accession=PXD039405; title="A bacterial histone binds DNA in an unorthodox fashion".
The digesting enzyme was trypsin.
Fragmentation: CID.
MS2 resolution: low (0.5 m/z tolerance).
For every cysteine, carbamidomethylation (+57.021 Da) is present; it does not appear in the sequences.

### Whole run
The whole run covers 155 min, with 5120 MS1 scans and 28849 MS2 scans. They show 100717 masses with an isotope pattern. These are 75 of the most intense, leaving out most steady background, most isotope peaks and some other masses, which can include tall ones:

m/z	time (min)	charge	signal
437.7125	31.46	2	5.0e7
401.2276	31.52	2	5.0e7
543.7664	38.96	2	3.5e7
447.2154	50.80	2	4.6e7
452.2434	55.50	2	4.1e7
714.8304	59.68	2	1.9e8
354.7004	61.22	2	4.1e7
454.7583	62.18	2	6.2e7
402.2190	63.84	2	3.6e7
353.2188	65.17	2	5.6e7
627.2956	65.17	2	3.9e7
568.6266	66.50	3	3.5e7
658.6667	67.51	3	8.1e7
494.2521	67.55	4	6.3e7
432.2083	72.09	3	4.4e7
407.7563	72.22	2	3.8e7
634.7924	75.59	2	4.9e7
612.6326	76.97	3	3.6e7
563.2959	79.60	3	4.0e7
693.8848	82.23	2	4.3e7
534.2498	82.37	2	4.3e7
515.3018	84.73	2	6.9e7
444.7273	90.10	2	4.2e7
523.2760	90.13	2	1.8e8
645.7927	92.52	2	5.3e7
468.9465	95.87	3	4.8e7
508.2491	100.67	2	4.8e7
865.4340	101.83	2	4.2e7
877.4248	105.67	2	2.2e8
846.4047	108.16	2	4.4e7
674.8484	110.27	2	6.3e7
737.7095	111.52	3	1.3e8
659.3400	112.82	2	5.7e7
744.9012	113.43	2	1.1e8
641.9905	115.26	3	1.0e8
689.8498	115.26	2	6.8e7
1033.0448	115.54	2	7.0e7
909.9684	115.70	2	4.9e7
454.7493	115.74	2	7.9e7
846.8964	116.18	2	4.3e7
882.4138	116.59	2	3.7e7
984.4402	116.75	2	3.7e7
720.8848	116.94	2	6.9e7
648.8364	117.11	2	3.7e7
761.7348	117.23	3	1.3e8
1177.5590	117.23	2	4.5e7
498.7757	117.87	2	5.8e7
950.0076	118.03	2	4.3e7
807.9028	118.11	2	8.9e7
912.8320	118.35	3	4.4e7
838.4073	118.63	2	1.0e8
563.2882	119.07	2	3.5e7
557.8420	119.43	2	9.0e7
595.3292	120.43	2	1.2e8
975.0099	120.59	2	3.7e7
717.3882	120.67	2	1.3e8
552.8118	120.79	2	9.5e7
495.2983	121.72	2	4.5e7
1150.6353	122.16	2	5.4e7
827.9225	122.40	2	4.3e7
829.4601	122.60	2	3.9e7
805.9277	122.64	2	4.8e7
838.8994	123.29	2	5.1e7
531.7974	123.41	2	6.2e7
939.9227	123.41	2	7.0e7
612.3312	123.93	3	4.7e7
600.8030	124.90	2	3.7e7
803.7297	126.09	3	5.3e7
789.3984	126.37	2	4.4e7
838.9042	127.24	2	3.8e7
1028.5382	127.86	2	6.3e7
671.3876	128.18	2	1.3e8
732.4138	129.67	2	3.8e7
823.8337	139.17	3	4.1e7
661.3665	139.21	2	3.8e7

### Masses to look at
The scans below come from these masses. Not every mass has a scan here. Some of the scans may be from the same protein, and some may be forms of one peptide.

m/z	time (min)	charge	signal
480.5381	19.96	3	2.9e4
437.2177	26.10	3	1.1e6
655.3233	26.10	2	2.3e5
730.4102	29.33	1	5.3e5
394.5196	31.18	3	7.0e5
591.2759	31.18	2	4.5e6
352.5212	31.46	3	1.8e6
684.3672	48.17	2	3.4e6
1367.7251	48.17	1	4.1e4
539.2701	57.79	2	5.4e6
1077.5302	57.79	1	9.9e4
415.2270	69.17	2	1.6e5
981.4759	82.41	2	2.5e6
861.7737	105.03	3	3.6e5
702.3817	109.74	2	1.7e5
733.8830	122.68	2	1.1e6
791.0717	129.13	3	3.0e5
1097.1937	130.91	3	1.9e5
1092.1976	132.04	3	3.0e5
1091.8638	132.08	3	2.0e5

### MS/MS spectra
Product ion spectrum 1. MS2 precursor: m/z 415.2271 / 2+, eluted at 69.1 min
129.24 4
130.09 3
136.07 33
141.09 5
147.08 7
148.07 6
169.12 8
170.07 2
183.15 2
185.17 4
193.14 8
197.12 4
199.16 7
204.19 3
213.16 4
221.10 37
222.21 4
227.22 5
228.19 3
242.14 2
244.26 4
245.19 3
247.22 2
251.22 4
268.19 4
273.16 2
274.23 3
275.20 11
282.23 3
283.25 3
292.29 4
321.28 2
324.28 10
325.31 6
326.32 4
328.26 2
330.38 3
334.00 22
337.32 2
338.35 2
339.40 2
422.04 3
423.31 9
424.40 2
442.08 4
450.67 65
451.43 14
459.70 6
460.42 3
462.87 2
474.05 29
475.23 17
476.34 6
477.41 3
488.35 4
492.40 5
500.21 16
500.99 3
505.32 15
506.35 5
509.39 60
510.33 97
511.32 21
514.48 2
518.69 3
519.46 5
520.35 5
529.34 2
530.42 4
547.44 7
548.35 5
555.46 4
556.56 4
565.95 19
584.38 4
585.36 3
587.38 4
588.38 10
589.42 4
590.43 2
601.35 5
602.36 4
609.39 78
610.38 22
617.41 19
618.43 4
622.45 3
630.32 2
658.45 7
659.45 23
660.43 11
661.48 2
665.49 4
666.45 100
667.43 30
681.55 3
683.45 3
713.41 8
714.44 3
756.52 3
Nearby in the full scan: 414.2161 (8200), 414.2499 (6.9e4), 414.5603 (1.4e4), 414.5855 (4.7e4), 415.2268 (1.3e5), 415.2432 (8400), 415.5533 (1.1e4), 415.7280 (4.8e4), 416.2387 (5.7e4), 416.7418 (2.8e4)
Interpretation: YGVSLYK
Reliability: fairly high, 85%
Labelled peaks: 147.08 y1; 423.31 y3; 510.33 y4; 609.39 y5; 666.45 y6; 334.00 y6++; 221.10 b2; 683.45 b6; 193.14 a2; 424.40 y3 M+1; 511.32 y4 M+1; 610.38 y5 M+1; 667.43 y6 M+1

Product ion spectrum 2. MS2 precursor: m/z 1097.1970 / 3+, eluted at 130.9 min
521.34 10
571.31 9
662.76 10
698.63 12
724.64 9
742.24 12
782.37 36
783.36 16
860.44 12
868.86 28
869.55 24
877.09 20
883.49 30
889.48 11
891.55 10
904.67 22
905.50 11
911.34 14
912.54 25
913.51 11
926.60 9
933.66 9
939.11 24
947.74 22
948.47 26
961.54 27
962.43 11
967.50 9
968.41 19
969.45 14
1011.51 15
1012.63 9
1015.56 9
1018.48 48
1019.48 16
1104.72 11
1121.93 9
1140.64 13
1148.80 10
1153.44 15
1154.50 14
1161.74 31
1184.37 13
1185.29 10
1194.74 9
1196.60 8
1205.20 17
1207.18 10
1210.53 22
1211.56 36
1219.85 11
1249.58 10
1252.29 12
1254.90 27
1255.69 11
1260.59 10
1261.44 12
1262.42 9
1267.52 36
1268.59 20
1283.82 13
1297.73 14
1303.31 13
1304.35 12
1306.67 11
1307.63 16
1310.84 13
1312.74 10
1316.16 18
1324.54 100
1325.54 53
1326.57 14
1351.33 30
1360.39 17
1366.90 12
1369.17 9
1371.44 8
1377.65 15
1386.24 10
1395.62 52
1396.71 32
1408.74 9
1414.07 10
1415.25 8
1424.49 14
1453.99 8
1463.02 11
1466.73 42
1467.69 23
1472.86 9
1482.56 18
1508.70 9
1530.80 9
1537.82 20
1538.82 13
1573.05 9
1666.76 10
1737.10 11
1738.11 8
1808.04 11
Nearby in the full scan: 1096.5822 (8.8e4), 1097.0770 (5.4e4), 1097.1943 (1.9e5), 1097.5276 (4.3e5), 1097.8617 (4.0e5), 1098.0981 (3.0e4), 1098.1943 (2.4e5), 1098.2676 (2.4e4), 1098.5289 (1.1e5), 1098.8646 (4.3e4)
Interpretation: VETLQAQLQEALAAAQAASAGGGAGGGEGGM(ox)SSAEK
Reliability: high, 99%
Labelled peaks: 521.34 y5; 782.37 y8; 911.34 y9; 968.41 y10; 1153.44 y13; 1210.53 y14; 1267.52 y15; 1324.54 y16; 1395.62 y17; 1482.56 y18; 877.09 y21++; 912.54 y22++; 1260.59 y29++; 1360.39 y31++; 571.31 b5; 883.49 b8; 1011.51 b9; 1140.64 b10; 1211.56 b11; 1466.73 b14; 1537.82 b15; 1808.04 b18; 904.67 b18++; 1104.72 b24++; 1161.74 b26++; 1254.90 b28++; 1306.67 b12-H2O; 1307.63 b12-NH3; 939.11 b19-H2O++ or y23-H2O++; 783.36 y8 M+1; 969.45 y10 M+1; 1012.63 b9 M+1; 1268.59 y15 M+1; 1325.54 y16 M+1; 1396.71 y17 M+1; 1467.69 b14 M+1; 1538.82 b15 M+1

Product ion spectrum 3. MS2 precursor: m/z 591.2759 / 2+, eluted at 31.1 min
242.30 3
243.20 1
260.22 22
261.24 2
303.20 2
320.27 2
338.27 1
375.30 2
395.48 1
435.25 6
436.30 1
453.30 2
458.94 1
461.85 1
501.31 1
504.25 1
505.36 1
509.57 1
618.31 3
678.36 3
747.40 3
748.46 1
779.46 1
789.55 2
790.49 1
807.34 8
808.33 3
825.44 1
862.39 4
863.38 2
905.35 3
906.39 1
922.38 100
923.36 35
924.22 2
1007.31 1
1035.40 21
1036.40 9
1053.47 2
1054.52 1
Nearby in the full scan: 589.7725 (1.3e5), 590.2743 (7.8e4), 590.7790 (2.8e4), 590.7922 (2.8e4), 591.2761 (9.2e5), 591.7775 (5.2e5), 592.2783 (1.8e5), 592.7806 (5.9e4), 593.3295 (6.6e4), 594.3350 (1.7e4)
Interpretation: YRDENEDLK
Reliability: high, 99%
Labelled peaks: 260.22 y2; 375.30 y3; 618.31 y5; 747.40 y6; 862.39 y7; 435.25 b3; 678.36 b5; 807.34 b6; 922.38 b7; 1035.40 b8; 242.30 y2-H2O; 303.20 b2-NH3; 905.35 b7-NH3; 436.30 b3 M+1; 748.46 y6 M+1; 808.33 b6 M+1; 863.38 y7 M+1; 906.39 b7-NH3 M+1; 923.36 b7 M+1; 1036.40 b8 M+1

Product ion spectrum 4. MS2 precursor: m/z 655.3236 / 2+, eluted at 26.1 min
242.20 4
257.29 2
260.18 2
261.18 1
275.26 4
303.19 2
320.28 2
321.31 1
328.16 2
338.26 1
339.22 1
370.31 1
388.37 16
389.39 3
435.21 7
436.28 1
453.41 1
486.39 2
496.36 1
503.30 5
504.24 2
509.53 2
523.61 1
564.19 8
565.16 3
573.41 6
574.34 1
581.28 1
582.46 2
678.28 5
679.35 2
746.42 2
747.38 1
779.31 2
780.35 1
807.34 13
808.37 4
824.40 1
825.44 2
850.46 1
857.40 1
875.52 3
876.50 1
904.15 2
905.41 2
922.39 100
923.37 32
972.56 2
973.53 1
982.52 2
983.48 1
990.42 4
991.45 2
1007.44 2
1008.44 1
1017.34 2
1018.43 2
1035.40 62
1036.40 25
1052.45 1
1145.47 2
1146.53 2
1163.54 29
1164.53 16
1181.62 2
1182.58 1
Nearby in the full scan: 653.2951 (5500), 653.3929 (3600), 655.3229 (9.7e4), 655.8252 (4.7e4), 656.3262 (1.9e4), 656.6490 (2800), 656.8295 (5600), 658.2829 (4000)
Relative to scan 3, the neutral mass is about 128.10 Da heavier. The peaks in common include that scan's b3, b5, b6, b7 and b8. Moved by the same mass: scan 3's y2 to 388.37 (y3 here), y3 to 503.30 (y4 here), y5 to 746.42 (y6 here), y6 to 875.52 (y7 here), y7 to 990.42 (y8 here).
Interpretation: YRDENEDLKK
Reliability: high, 99%
Labelled peaks: 275.26 y2; 388.37 y3; 503.30 y4; 746.42 y6; 875.52 y7; 990.42 y8; 320.28 b2; 435.21 b3; 564.19 b4; 678.28 b5; 807.34 b6; 922.39 b7; 1035.40 b8; 1163.54 b9; 303.19 b2-NH3; 905.41 b7-NH3; 1145.47 b9-H2O; 779.31 a6; 389.39 y3 M+1; 436.28 b3 M+1; 504.24 y4 M+1; 565.16 b4 M+1; 679.35 b5 M+1; 747.38 y6 M+1; 808.37 b6 M+1; 876.50 y7 M+1; 923.37 b7 M+1; 991.45 y8 M+1; 1036.40 b8 M+1; 1164.53 b9 M+1

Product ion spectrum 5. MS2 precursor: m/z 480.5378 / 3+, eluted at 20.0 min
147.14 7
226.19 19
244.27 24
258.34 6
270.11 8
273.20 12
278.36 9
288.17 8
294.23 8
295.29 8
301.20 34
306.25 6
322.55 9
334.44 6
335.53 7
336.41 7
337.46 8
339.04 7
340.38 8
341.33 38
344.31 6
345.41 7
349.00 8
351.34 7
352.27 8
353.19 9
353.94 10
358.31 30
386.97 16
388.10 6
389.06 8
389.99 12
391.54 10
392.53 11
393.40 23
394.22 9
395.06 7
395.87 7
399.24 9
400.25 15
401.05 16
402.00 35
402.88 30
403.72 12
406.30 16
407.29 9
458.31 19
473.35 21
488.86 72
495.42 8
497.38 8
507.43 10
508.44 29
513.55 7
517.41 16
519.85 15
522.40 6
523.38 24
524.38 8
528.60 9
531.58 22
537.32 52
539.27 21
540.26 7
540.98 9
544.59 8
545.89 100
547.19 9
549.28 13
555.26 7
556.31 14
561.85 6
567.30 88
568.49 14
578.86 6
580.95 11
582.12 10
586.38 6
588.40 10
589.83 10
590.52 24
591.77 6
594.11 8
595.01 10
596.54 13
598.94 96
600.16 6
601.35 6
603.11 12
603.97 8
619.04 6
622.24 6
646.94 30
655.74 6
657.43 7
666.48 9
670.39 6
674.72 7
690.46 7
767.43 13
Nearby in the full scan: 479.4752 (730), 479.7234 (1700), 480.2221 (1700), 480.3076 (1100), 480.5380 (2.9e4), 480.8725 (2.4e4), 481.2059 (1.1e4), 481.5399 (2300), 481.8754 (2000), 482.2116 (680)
Interpretation: unassigned

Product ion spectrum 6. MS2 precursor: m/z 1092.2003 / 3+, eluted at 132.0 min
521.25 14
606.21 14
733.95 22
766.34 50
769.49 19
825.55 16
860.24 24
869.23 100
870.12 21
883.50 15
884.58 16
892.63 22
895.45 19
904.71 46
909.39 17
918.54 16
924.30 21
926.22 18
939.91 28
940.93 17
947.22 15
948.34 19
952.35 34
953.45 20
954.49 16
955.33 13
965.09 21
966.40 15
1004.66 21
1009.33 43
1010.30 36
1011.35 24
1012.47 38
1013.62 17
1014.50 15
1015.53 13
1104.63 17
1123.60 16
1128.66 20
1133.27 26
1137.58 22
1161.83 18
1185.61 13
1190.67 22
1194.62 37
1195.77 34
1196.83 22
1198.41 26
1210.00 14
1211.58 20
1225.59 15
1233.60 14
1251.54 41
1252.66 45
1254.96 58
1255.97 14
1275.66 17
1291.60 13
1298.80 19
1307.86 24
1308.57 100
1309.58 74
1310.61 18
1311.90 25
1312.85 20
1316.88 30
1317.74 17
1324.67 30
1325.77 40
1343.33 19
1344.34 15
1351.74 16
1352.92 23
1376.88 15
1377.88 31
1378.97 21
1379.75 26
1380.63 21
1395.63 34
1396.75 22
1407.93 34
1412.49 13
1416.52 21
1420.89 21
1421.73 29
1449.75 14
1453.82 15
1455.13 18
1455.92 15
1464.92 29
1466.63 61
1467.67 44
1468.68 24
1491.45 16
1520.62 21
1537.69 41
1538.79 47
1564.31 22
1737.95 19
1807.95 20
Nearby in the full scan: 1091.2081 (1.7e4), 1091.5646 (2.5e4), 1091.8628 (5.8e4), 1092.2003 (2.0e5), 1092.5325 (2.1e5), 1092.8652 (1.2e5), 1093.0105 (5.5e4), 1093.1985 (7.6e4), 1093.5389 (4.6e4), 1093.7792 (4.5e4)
Interpretation: VETLQAQLQEALAAAQAASAGGGAGGGEGGMSSAEK selected as M+1
Reliability: low, 45%
Runners-up: VETLQ(deam)AQLQEALAAAQAASAGGGAGGGEGGMSSAEK (very low, 15%); VETLQAQLQ(deam)EALAAAQAASAGGGAGGGEGGMSSAEK (very low, 15%); VETLQAQ(deam)LQEALAAAQAASAGGGAGGGEGGMSSAEK (very low, 10%)
Labelled peaks (first sequence): 521.25 y5; 766.34 y8; 952.35 y10; 1009.33 y11; 1137.58 y13; 1251.54 y15; 1308.57 y16; 1466.63 y18; 733.95 y18++; 1537.69 y19; 769.49 y19++; 939.91 y23++; 1252.66 y29++; 1316.88 y30++; 883.50 b8; 1211.58 b11; 1324.67 b12; 1395.63 b13; 1807.95 b18; 1012.47 b21++; 1104.63 b24++; 1133.27 b25++; 1161.83 b26++; 1254.96 b28++; 1311.90 b30++; 1420.89 b32++; 1564.31 b35++; 1520.62 y19-NH3; 1449.75 b14-NH3; 1455.13 b33-H2O++; 904.71 b18++ or y22++; 1194.62 y14 or b11-NH3; 953.45 y10 M+1; 1309.58 y16 M+1; 1396.75 b13 M+1; 1467.67 y18 M+1; 1538.79 y19 M+1

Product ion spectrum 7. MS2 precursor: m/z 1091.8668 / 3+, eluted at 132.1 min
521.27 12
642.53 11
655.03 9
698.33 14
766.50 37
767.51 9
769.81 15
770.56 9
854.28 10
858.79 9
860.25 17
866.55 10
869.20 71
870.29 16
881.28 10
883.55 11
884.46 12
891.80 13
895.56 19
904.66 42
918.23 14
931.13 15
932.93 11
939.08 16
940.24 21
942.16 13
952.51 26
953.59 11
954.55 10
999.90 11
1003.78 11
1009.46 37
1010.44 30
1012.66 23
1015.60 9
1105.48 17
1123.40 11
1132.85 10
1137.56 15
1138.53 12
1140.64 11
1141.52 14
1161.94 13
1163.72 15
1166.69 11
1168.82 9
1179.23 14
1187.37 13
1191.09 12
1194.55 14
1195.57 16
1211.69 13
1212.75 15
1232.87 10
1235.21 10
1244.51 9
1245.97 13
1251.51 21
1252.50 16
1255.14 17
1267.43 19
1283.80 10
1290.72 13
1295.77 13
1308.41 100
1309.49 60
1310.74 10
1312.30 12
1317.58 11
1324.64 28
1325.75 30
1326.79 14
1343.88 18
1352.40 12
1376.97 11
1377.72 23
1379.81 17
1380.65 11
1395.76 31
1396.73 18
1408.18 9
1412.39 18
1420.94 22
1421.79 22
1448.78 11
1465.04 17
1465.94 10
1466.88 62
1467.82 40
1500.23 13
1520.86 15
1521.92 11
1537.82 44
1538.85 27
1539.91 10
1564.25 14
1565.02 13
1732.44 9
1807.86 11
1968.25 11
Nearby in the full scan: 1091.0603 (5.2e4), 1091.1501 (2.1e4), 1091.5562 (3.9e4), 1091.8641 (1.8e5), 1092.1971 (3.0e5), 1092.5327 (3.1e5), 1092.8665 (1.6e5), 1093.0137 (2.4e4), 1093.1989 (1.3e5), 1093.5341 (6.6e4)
Against scan 2, this peptide measures about 15.99 Da lighter. The peaks in common include that scan's b8, b10, b11, b14, b26++ and y5. Moved by the same mass: that scan's y8 to 766.50, y10 to 952.51, y13 to 1137.56, y14 to 1194.55, y15 to 1251.51.
Interpretation: VETLQAQLQEALAAAQAASAGGGAGGGEGGMSSAEK
Reliability: high, 98%
Labelled peaks: 521.27 y5; 766.50 y8; 952.51 y10; 1009.46 y11; 1137.56 y13; 1194.55 y14; 1251.51 y15; 1308.41 y16; 655.03 y16++; 1379.81 y17; 869.20 y21++; 1807.86 y22; 940.24 y23++; 1352.40 y31++; 642.53 b6; 770.56 b7; 883.55 b8; 1140.64 b10; 1211.69 b11; 1324.64 b12; 1395.76 b13; 1466.88 b14; 1161.94 b26++; 1420.94 b32++; 1564.25 b35++; 866.55 b8-NH3; 1520.86 b15-NH3; 904.66 y22++ or b18++; 1537.82 b15 or y19; 767.51 y8 M+1; 953.59 y10 M+1; 1010.44 y11 M+1; 1138.53 y13 M+1; 1252.50 y15 M+1; 1309.49 y16 M+1; 1380.65 y17 M+1; 1396.73 b13 M+1; 1467.82 b14 M+1; 1521.92 b15-NH3 M+1

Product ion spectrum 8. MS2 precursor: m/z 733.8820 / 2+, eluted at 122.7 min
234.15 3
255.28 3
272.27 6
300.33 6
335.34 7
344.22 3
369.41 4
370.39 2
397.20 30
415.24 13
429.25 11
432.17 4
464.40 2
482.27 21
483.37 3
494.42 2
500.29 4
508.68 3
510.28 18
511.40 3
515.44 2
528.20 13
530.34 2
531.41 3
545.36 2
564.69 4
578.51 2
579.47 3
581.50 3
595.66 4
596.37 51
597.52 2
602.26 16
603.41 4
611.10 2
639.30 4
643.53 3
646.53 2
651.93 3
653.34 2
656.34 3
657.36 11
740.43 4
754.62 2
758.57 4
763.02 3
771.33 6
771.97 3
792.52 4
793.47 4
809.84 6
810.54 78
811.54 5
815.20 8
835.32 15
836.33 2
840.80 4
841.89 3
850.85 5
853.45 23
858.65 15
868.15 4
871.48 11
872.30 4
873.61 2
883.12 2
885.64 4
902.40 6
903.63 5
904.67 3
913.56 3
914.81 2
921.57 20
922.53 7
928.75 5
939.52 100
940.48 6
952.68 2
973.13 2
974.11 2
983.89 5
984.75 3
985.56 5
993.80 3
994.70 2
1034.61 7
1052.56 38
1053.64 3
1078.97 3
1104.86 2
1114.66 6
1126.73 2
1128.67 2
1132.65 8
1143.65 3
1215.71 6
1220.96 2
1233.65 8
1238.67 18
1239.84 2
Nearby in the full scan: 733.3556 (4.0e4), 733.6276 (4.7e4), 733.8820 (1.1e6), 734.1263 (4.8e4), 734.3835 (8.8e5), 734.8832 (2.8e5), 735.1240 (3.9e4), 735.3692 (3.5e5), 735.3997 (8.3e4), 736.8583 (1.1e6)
Interpretation: EVWLETINFTSK
Reliability: high, 99%
Labelled peaks: 234.15 y2; 335.34 y3; 482.27 y4; 596.37 y5; 810.54 y7; 939.52 y8; 1052.56 y9; 1238.67 y10; 415.24 b3; 528.20 b4; 657.36 b5; 871.48 b7; 985.56 b8; 1132.65 b9; 1233.65 b10; 792.52 y7-H2O; 793.47 y7-NH3; 921.57 y8-H2O; 1034.61 y9-H2O; 397.20 b3-H2O; 510.28 b4-H2O; 639.30 b5-H2O; 740.43 b6-H2O; 853.45 b7-H2O; 1114.66 b9-H2O; 1215.71 b10-H2O; 500.29 a4; 483.37 y4 M+1; 511.40 b4-H2O M+1; 597.52 y5 M+1; 811.54 y7 M+1; 872.30 b7 M+1; 940.48 y8 M+1; 1053.64 y9 M+1; 1239.84 y10 M+1

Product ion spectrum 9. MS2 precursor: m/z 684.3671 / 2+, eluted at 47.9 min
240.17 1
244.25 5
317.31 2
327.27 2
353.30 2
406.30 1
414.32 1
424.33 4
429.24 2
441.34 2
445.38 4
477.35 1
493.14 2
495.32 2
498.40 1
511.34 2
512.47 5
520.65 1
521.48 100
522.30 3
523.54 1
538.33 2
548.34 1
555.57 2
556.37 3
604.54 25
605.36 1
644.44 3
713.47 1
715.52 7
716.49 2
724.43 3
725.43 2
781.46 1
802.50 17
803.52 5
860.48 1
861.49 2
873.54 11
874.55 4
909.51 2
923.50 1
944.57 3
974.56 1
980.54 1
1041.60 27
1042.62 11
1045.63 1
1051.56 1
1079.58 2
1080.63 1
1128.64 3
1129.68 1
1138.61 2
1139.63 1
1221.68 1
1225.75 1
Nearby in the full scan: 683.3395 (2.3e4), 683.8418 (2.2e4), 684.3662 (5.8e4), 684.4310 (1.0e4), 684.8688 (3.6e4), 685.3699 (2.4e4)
Interpretation: AAPSPAASAAQGAAVK
Reliability: high, 99%
Labelled peaks: 317.31 y3; 445.38 y5; 644.44 y7; 715.52 y8; 802.50 y9; 873.54 y10; 944.57 y11; 1041.60 y12; 521.48 y12++; 1128.64 y13; 327.27 b4; 424.33 b5; 724.43 b9; 556.37 y6-NH3; 512.47 y12-H2O++; 604.54 y14-H2O++; 538.33 a7; 716.49 y8 M+1; 725.43 b9 M+1; 803.52 y9 M+1; 874.55 y10 M+1; 1042.62 y12 M+1; 1129.68 y13 M+1

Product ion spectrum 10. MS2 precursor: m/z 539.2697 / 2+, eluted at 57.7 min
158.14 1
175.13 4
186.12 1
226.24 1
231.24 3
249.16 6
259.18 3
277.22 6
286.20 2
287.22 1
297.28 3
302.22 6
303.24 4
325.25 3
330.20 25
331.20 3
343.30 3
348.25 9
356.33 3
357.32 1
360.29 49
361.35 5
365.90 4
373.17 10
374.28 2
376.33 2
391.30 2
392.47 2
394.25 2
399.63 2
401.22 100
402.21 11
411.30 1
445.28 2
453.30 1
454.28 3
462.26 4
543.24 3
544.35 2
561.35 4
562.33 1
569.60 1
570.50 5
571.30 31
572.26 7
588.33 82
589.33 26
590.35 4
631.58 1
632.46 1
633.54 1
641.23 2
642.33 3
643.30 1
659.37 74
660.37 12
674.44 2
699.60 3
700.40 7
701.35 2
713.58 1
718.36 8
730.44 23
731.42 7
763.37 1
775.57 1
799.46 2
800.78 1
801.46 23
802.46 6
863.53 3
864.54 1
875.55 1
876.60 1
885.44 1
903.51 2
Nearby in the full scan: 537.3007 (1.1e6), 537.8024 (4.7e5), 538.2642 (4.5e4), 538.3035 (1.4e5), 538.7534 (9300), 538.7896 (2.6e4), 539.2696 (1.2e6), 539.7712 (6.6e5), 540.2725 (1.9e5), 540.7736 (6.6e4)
Interpretation: EFAAAVEGQR
Reliability: high, 99%
Labelled peaks: 175.13 y1; 303.24 y2; 360.29 y3; 588.33 y5; 659.37 y6; 730.44 y7; 365.90 y7++; 801.46 y8; 277.22 b2; 348.25 b3; 718.36 b7; 343.30 y3-NH3; 642.33 y6-NH3; 259.18 b2-H2O; 330.20 b3-H2O; 700.40 b7-H2O; 249.16 a2; 462.26 a5; 561.35 a6; 401.22 b4-H2O or y8++; 571.30 b6-H2O or y5-NH3; 361.35 y3 M+1; 643.30 y6-NH3 M+1; 660.37 y6 M+1; 701.35 b7-H2O M+1; 731.42 y7 M+1; 802.46 y8 M+1

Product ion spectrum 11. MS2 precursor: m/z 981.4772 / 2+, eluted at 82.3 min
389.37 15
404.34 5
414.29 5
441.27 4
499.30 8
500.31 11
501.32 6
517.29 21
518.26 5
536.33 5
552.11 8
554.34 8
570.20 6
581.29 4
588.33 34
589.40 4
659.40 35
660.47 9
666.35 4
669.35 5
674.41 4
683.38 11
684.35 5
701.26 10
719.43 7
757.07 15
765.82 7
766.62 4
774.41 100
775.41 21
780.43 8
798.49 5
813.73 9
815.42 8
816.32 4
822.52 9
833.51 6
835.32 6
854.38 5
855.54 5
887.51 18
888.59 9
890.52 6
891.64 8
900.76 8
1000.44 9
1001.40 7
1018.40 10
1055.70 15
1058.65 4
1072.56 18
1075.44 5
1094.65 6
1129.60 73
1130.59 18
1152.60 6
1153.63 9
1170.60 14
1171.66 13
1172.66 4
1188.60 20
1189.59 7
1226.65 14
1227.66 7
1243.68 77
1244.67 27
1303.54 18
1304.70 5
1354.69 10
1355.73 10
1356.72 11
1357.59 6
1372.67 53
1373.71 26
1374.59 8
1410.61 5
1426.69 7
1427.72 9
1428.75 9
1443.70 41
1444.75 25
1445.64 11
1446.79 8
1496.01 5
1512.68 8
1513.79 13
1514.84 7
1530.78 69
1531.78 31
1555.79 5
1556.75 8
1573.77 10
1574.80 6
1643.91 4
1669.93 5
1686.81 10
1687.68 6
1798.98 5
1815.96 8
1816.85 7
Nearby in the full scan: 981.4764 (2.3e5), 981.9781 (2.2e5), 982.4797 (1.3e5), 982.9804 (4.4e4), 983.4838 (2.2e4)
Interpretation: GSSSISAENGQGIDAAQLEK
Reliability: high, 99%
Labelled peaks: 389.37 y3; 517.29 y4; 588.33 y5; 659.40 y6; 774.41 y7; 887.51 y8; 1072.56 y10; 1129.60 y11; 1243.68 y12; 1372.67 y13; 1443.70 y14; 1530.78 y15; 765.82 y15++; 1643.91 y16; 822.52 y16++; 719.43 b8; 833.51 b9; 890.52 b10; 1018.40 b11; 1075.44 b12; 1188.60 b13; 1303.54 b14; 1374.59 b15; 1573.77 b17; 1686.81 b18; 1815.96 b19; 499.30 y4-H2O; 500.31 y4-NH3; 1226.65 y12-NH3; 1354.69 y13-H2O; 1426.69 y14-NH3; 1512.68 y15-H2O; 1513.79 y15-NH3; 757.07 y15-H2O++; 414.29 b5-H2O; 701.26 b8-H2O; 815.42 b9-H2O; 1000.44 b11-H2O; 1170.60 b13-H2O; 1427.72 b16-H2O; 1555.79 b17-H2O; 1556.75 b17-NH3; 1669.93 b18-NH3; 404.34 a5; 518.26 y4 M+1; 589.40 y5 M+1; 660.47 y6 M+1; 775.41 y7 M+1; 888.59 y8 M+1; 1130.59 y11 M+1; 1171.66 b13-H2O M+1; 1189.59 b13 M+1; 1227.66 y12-NH3 M+1; 1244.67 y12 M+1; 1304.70 b14 M+1; 1355.73 y13-H2O M+1; 1373.71 y13 M+1; 1444.75 y14 M+1; 1514.84 y15-NH3 M+1; 1531.78 y15 M+1; 1574.80 b17 M+1; 1687.68 b18 M+1; 1816.85 b19 M+1

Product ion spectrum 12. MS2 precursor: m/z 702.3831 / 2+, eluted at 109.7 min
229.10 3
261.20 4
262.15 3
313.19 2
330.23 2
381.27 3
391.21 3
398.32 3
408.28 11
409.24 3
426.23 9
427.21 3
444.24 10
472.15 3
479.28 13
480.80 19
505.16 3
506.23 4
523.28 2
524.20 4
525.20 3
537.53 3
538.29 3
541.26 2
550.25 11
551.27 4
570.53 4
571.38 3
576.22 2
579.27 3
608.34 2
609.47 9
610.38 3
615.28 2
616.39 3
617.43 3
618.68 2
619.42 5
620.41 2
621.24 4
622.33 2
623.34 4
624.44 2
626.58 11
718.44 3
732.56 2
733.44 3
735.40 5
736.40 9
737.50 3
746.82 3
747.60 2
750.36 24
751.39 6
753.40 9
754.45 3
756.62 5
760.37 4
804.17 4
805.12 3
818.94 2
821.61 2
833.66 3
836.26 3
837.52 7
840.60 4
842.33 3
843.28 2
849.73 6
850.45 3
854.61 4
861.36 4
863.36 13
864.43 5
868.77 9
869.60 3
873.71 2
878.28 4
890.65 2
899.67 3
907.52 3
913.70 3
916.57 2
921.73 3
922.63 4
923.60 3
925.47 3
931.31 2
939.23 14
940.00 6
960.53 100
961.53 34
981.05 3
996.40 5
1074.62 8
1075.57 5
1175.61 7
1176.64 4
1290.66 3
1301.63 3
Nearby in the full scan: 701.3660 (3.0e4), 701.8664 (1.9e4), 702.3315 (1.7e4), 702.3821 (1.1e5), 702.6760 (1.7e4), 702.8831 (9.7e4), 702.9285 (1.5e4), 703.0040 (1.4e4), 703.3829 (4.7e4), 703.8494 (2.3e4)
Interpretation: IDTNPIVTAAFNK
Reliability: high, 99%
Labelled peaks: 261.20 y2; 408.28 y3; 479.28 y4; 550.25 y5; 750.36 y7; 863.36 y8; 960.53 y9; 480.80 y9++; 1074.62 y10; 1175.61 y11; 1290.66 y12; 229.10 b2; 330.23 b3; 444.24 b4; 541.26 b5; 753.40 b7; 925.47 b9; 391.21 y3-NH3; 426.23 b4-H2O; 523.28 b5-H2O; 524.20 b5-NH3; 735.40 b7-H2O; 736.40 b7-NH3; 837.52 b8-NH3; 907.52 b9-H2O; 409.24 y3 M+1; 551.27 y5 M+1; 737.50 b7-NH3 M+1; 751.39 y7 M+1; 754.45 b7 M+1; 864.43 y8 M+1; 961.53 y9 M+1; 1075.57 y10 M+1; 1176.64 y11 M+1

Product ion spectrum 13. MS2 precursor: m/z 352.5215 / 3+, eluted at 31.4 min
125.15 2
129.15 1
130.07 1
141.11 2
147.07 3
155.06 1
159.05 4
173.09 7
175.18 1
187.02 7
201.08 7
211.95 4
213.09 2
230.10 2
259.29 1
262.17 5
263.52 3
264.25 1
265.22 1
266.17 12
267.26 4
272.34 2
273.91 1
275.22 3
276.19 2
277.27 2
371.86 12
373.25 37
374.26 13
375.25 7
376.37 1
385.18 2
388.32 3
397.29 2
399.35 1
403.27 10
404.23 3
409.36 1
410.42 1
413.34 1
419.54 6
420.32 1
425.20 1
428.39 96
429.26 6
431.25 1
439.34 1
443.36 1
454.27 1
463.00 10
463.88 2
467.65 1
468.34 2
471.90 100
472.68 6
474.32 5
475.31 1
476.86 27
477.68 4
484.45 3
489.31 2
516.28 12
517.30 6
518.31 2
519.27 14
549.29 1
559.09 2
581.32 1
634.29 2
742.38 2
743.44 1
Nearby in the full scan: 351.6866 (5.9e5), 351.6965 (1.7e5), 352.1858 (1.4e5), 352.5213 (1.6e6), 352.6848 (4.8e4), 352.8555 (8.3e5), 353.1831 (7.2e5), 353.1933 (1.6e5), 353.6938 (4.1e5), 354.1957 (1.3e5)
Interpretation: LSLSENHQK
Reliability: high, 98%
Labelled peaks: 147.07 y1; 275.22 y2; 742.38 y6; 371.86 y6++; 428.39 y7++; 471.90 y8++; 463.00 y8-H2O++; 173.09 a2; 743.44 y6 M+1

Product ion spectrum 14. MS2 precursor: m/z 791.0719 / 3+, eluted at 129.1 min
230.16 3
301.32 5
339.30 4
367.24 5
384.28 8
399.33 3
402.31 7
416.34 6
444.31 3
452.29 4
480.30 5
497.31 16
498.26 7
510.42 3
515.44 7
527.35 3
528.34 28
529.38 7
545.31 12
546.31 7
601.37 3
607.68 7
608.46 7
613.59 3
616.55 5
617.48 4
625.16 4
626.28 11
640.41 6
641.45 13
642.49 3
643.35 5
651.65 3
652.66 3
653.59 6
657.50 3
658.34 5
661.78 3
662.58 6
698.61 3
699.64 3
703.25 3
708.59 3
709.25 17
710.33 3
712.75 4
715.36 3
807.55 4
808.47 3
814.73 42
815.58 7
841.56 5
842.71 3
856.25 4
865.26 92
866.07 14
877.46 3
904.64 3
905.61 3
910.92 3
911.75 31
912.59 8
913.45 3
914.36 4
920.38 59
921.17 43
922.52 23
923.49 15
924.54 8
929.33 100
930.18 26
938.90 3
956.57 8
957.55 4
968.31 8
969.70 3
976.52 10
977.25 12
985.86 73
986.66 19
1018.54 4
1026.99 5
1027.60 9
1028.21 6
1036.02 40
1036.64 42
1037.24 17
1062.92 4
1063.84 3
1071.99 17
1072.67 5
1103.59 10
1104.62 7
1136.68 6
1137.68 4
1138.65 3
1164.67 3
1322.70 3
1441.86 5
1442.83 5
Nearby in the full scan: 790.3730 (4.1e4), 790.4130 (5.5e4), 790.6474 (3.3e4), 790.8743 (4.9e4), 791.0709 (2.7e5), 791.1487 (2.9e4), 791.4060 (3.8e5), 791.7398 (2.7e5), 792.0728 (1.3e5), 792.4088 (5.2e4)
Interpretation: DNATLQTADPLQFDLSLPFHK
Reliability: high, 99%
Labelled peaks: 528.34 y4; 641.45 y5; 841.56 y7; 956.57 y8; 1103.59 y9; 616.55 y10++; 1441.86 y12; 814.73 y14++; 865.26 y15++; 929.33 y16++; 985.86 y17++; 1036.02 y18++; 1071.99 y19++; 230.16 b2; 402.31 b4; 643.35 b6; 922.52 b17++; 976.52 y17-H2O++; 497.31 b5-H2O; 626.28 b6-NH3 or b12-H2O++; 529.38 y4 M+1; 642.49 y5 M+1; 842.71 y7 M+1; 957.55 y8 M+1; 1104.62 y9 M+1; 1442.83 y12 M+1

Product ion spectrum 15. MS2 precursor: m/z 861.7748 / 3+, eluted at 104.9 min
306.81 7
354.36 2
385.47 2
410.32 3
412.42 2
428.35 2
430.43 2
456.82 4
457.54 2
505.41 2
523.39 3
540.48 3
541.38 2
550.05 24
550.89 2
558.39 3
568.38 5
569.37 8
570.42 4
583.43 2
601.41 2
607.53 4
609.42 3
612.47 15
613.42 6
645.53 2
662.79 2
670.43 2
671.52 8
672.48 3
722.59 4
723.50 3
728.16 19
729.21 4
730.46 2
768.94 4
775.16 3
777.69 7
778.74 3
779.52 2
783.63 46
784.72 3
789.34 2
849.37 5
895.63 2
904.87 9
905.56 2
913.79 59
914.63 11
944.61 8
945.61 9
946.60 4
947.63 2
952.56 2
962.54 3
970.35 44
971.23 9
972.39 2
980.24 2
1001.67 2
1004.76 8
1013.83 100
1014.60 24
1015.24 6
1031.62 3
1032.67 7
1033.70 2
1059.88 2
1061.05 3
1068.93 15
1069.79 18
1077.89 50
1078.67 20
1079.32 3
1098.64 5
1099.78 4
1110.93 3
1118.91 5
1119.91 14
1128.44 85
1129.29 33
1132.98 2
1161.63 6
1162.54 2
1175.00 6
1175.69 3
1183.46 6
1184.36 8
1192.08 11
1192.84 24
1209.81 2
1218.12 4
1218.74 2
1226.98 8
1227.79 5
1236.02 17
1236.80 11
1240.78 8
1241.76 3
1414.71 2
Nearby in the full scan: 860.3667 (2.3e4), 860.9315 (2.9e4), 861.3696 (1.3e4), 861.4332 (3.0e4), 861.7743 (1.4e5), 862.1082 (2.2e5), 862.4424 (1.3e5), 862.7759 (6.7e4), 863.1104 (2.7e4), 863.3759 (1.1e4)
Interpretation: ISQTQSLEIELQDGEGGADARPLR
Reliability: high, 99%
Labelled peaks: 612.47 y5; 1098.64 y11; 550.05 y11++; 607.53 y12++; 671.52 y13++; 728.16 y14++; 913.79 y17++; 970.35 y18++; 1013.83 y19++; 1077.89 y20++; 1128.44 y21++; 1192.08 y22++; 1236.02 y23++; 558.39 b5; 783.63 y15-H2O++; 1004.76 y19-H2O++; 904.87 y17-H2O++ or y17-NH3++; 1068.93 y20-H2O++ or y20-NH3++; 613.42 y5 M+1; 1099.78 y11 M+1

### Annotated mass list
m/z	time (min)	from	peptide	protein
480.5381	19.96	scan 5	unlabelled	-
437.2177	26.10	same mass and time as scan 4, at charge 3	YRDENEDLKK	Uncharacterized protein (Q6MJT1)
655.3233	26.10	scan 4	YRDENEDLKK	Uncharacterized protein (Q6MJT1)
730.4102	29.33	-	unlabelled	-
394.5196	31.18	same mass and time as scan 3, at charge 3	YRDENEDLK	Uncharacterized protein (Q6MJT1)
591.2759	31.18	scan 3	YRDENEDLK	Uncharacterized protein (Q6MJT1)
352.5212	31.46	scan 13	LSLSENHQK	Uncharacterized protein (Q6MJT1)
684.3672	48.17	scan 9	AAPSPAASAAQGAAVK	Uncharacterized protein (Q6MJT1)
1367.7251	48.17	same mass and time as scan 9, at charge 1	AAPSPAASAAQGAAVK	Uncharacterized protein (Q6MJT1)
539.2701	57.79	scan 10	EFAAAVEGQR	Uncharacterized protein (Q6MJT1)
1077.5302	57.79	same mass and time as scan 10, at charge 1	EFAAAVEGQR	Uncharacterized protein (Q6MJT1)
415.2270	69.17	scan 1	YGVSLYK	Putative serine/threonine protein phosphatase (Q6MJX5)
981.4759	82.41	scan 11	GSSSISAENGQGIDAAQLEK	Uncharacterized protein (Q6MJT1)
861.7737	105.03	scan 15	ISQTQSLEIELQDGEGGADARPLR	Putative serine/threonine protein phosphatase (Q6MJX5)
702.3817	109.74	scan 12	IDTNPIVTAAFNK	Putative serine/threonine protein phosphatase (Q6MJX5)
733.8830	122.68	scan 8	EVWLETINFTSK	DUF4286 domain-containing protein (Q6MPZ0)
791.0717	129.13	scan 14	DNATLQTADPLQFDLSLPFHK	Putative serine/threonine protein phosphatase (Q6MJX5)
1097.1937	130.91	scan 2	VETLQAQLQEALAAAQAASAGGGAGGGEGGM(ox)SSAEK	Uncharacterized protein (Q6MJT1)
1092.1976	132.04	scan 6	VETLQAQLQEALAAAQAASAGGGAGGGEGGMSSAEK selected as M+1 (modification uncertain)	Uncharacterized protein (Q6MJT1)
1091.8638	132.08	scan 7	VETLQAQLQEALAAAQAASAGGGAGGGEGGMSSAEK	Uncharacterized protein (Q6MJT1)

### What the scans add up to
- Scans 1, 12, 14 and 15: 4 peptides of Putative serine/threonine protein phosphatase (Bd2641, Q6MJX5). These scans cover residues 27-50, 248-254, 439-459 and 612-624 of its 668 residues.
- Scans 2, 3, 4, 6, 7, 9, 10, 11 and 13: 7 peptides of Uncharacterized protein (Bd2687, Q6MJT1). These scans cover residues 42-61, 130-174, 204-213, 220-235 and 278-287 of its 325 residues.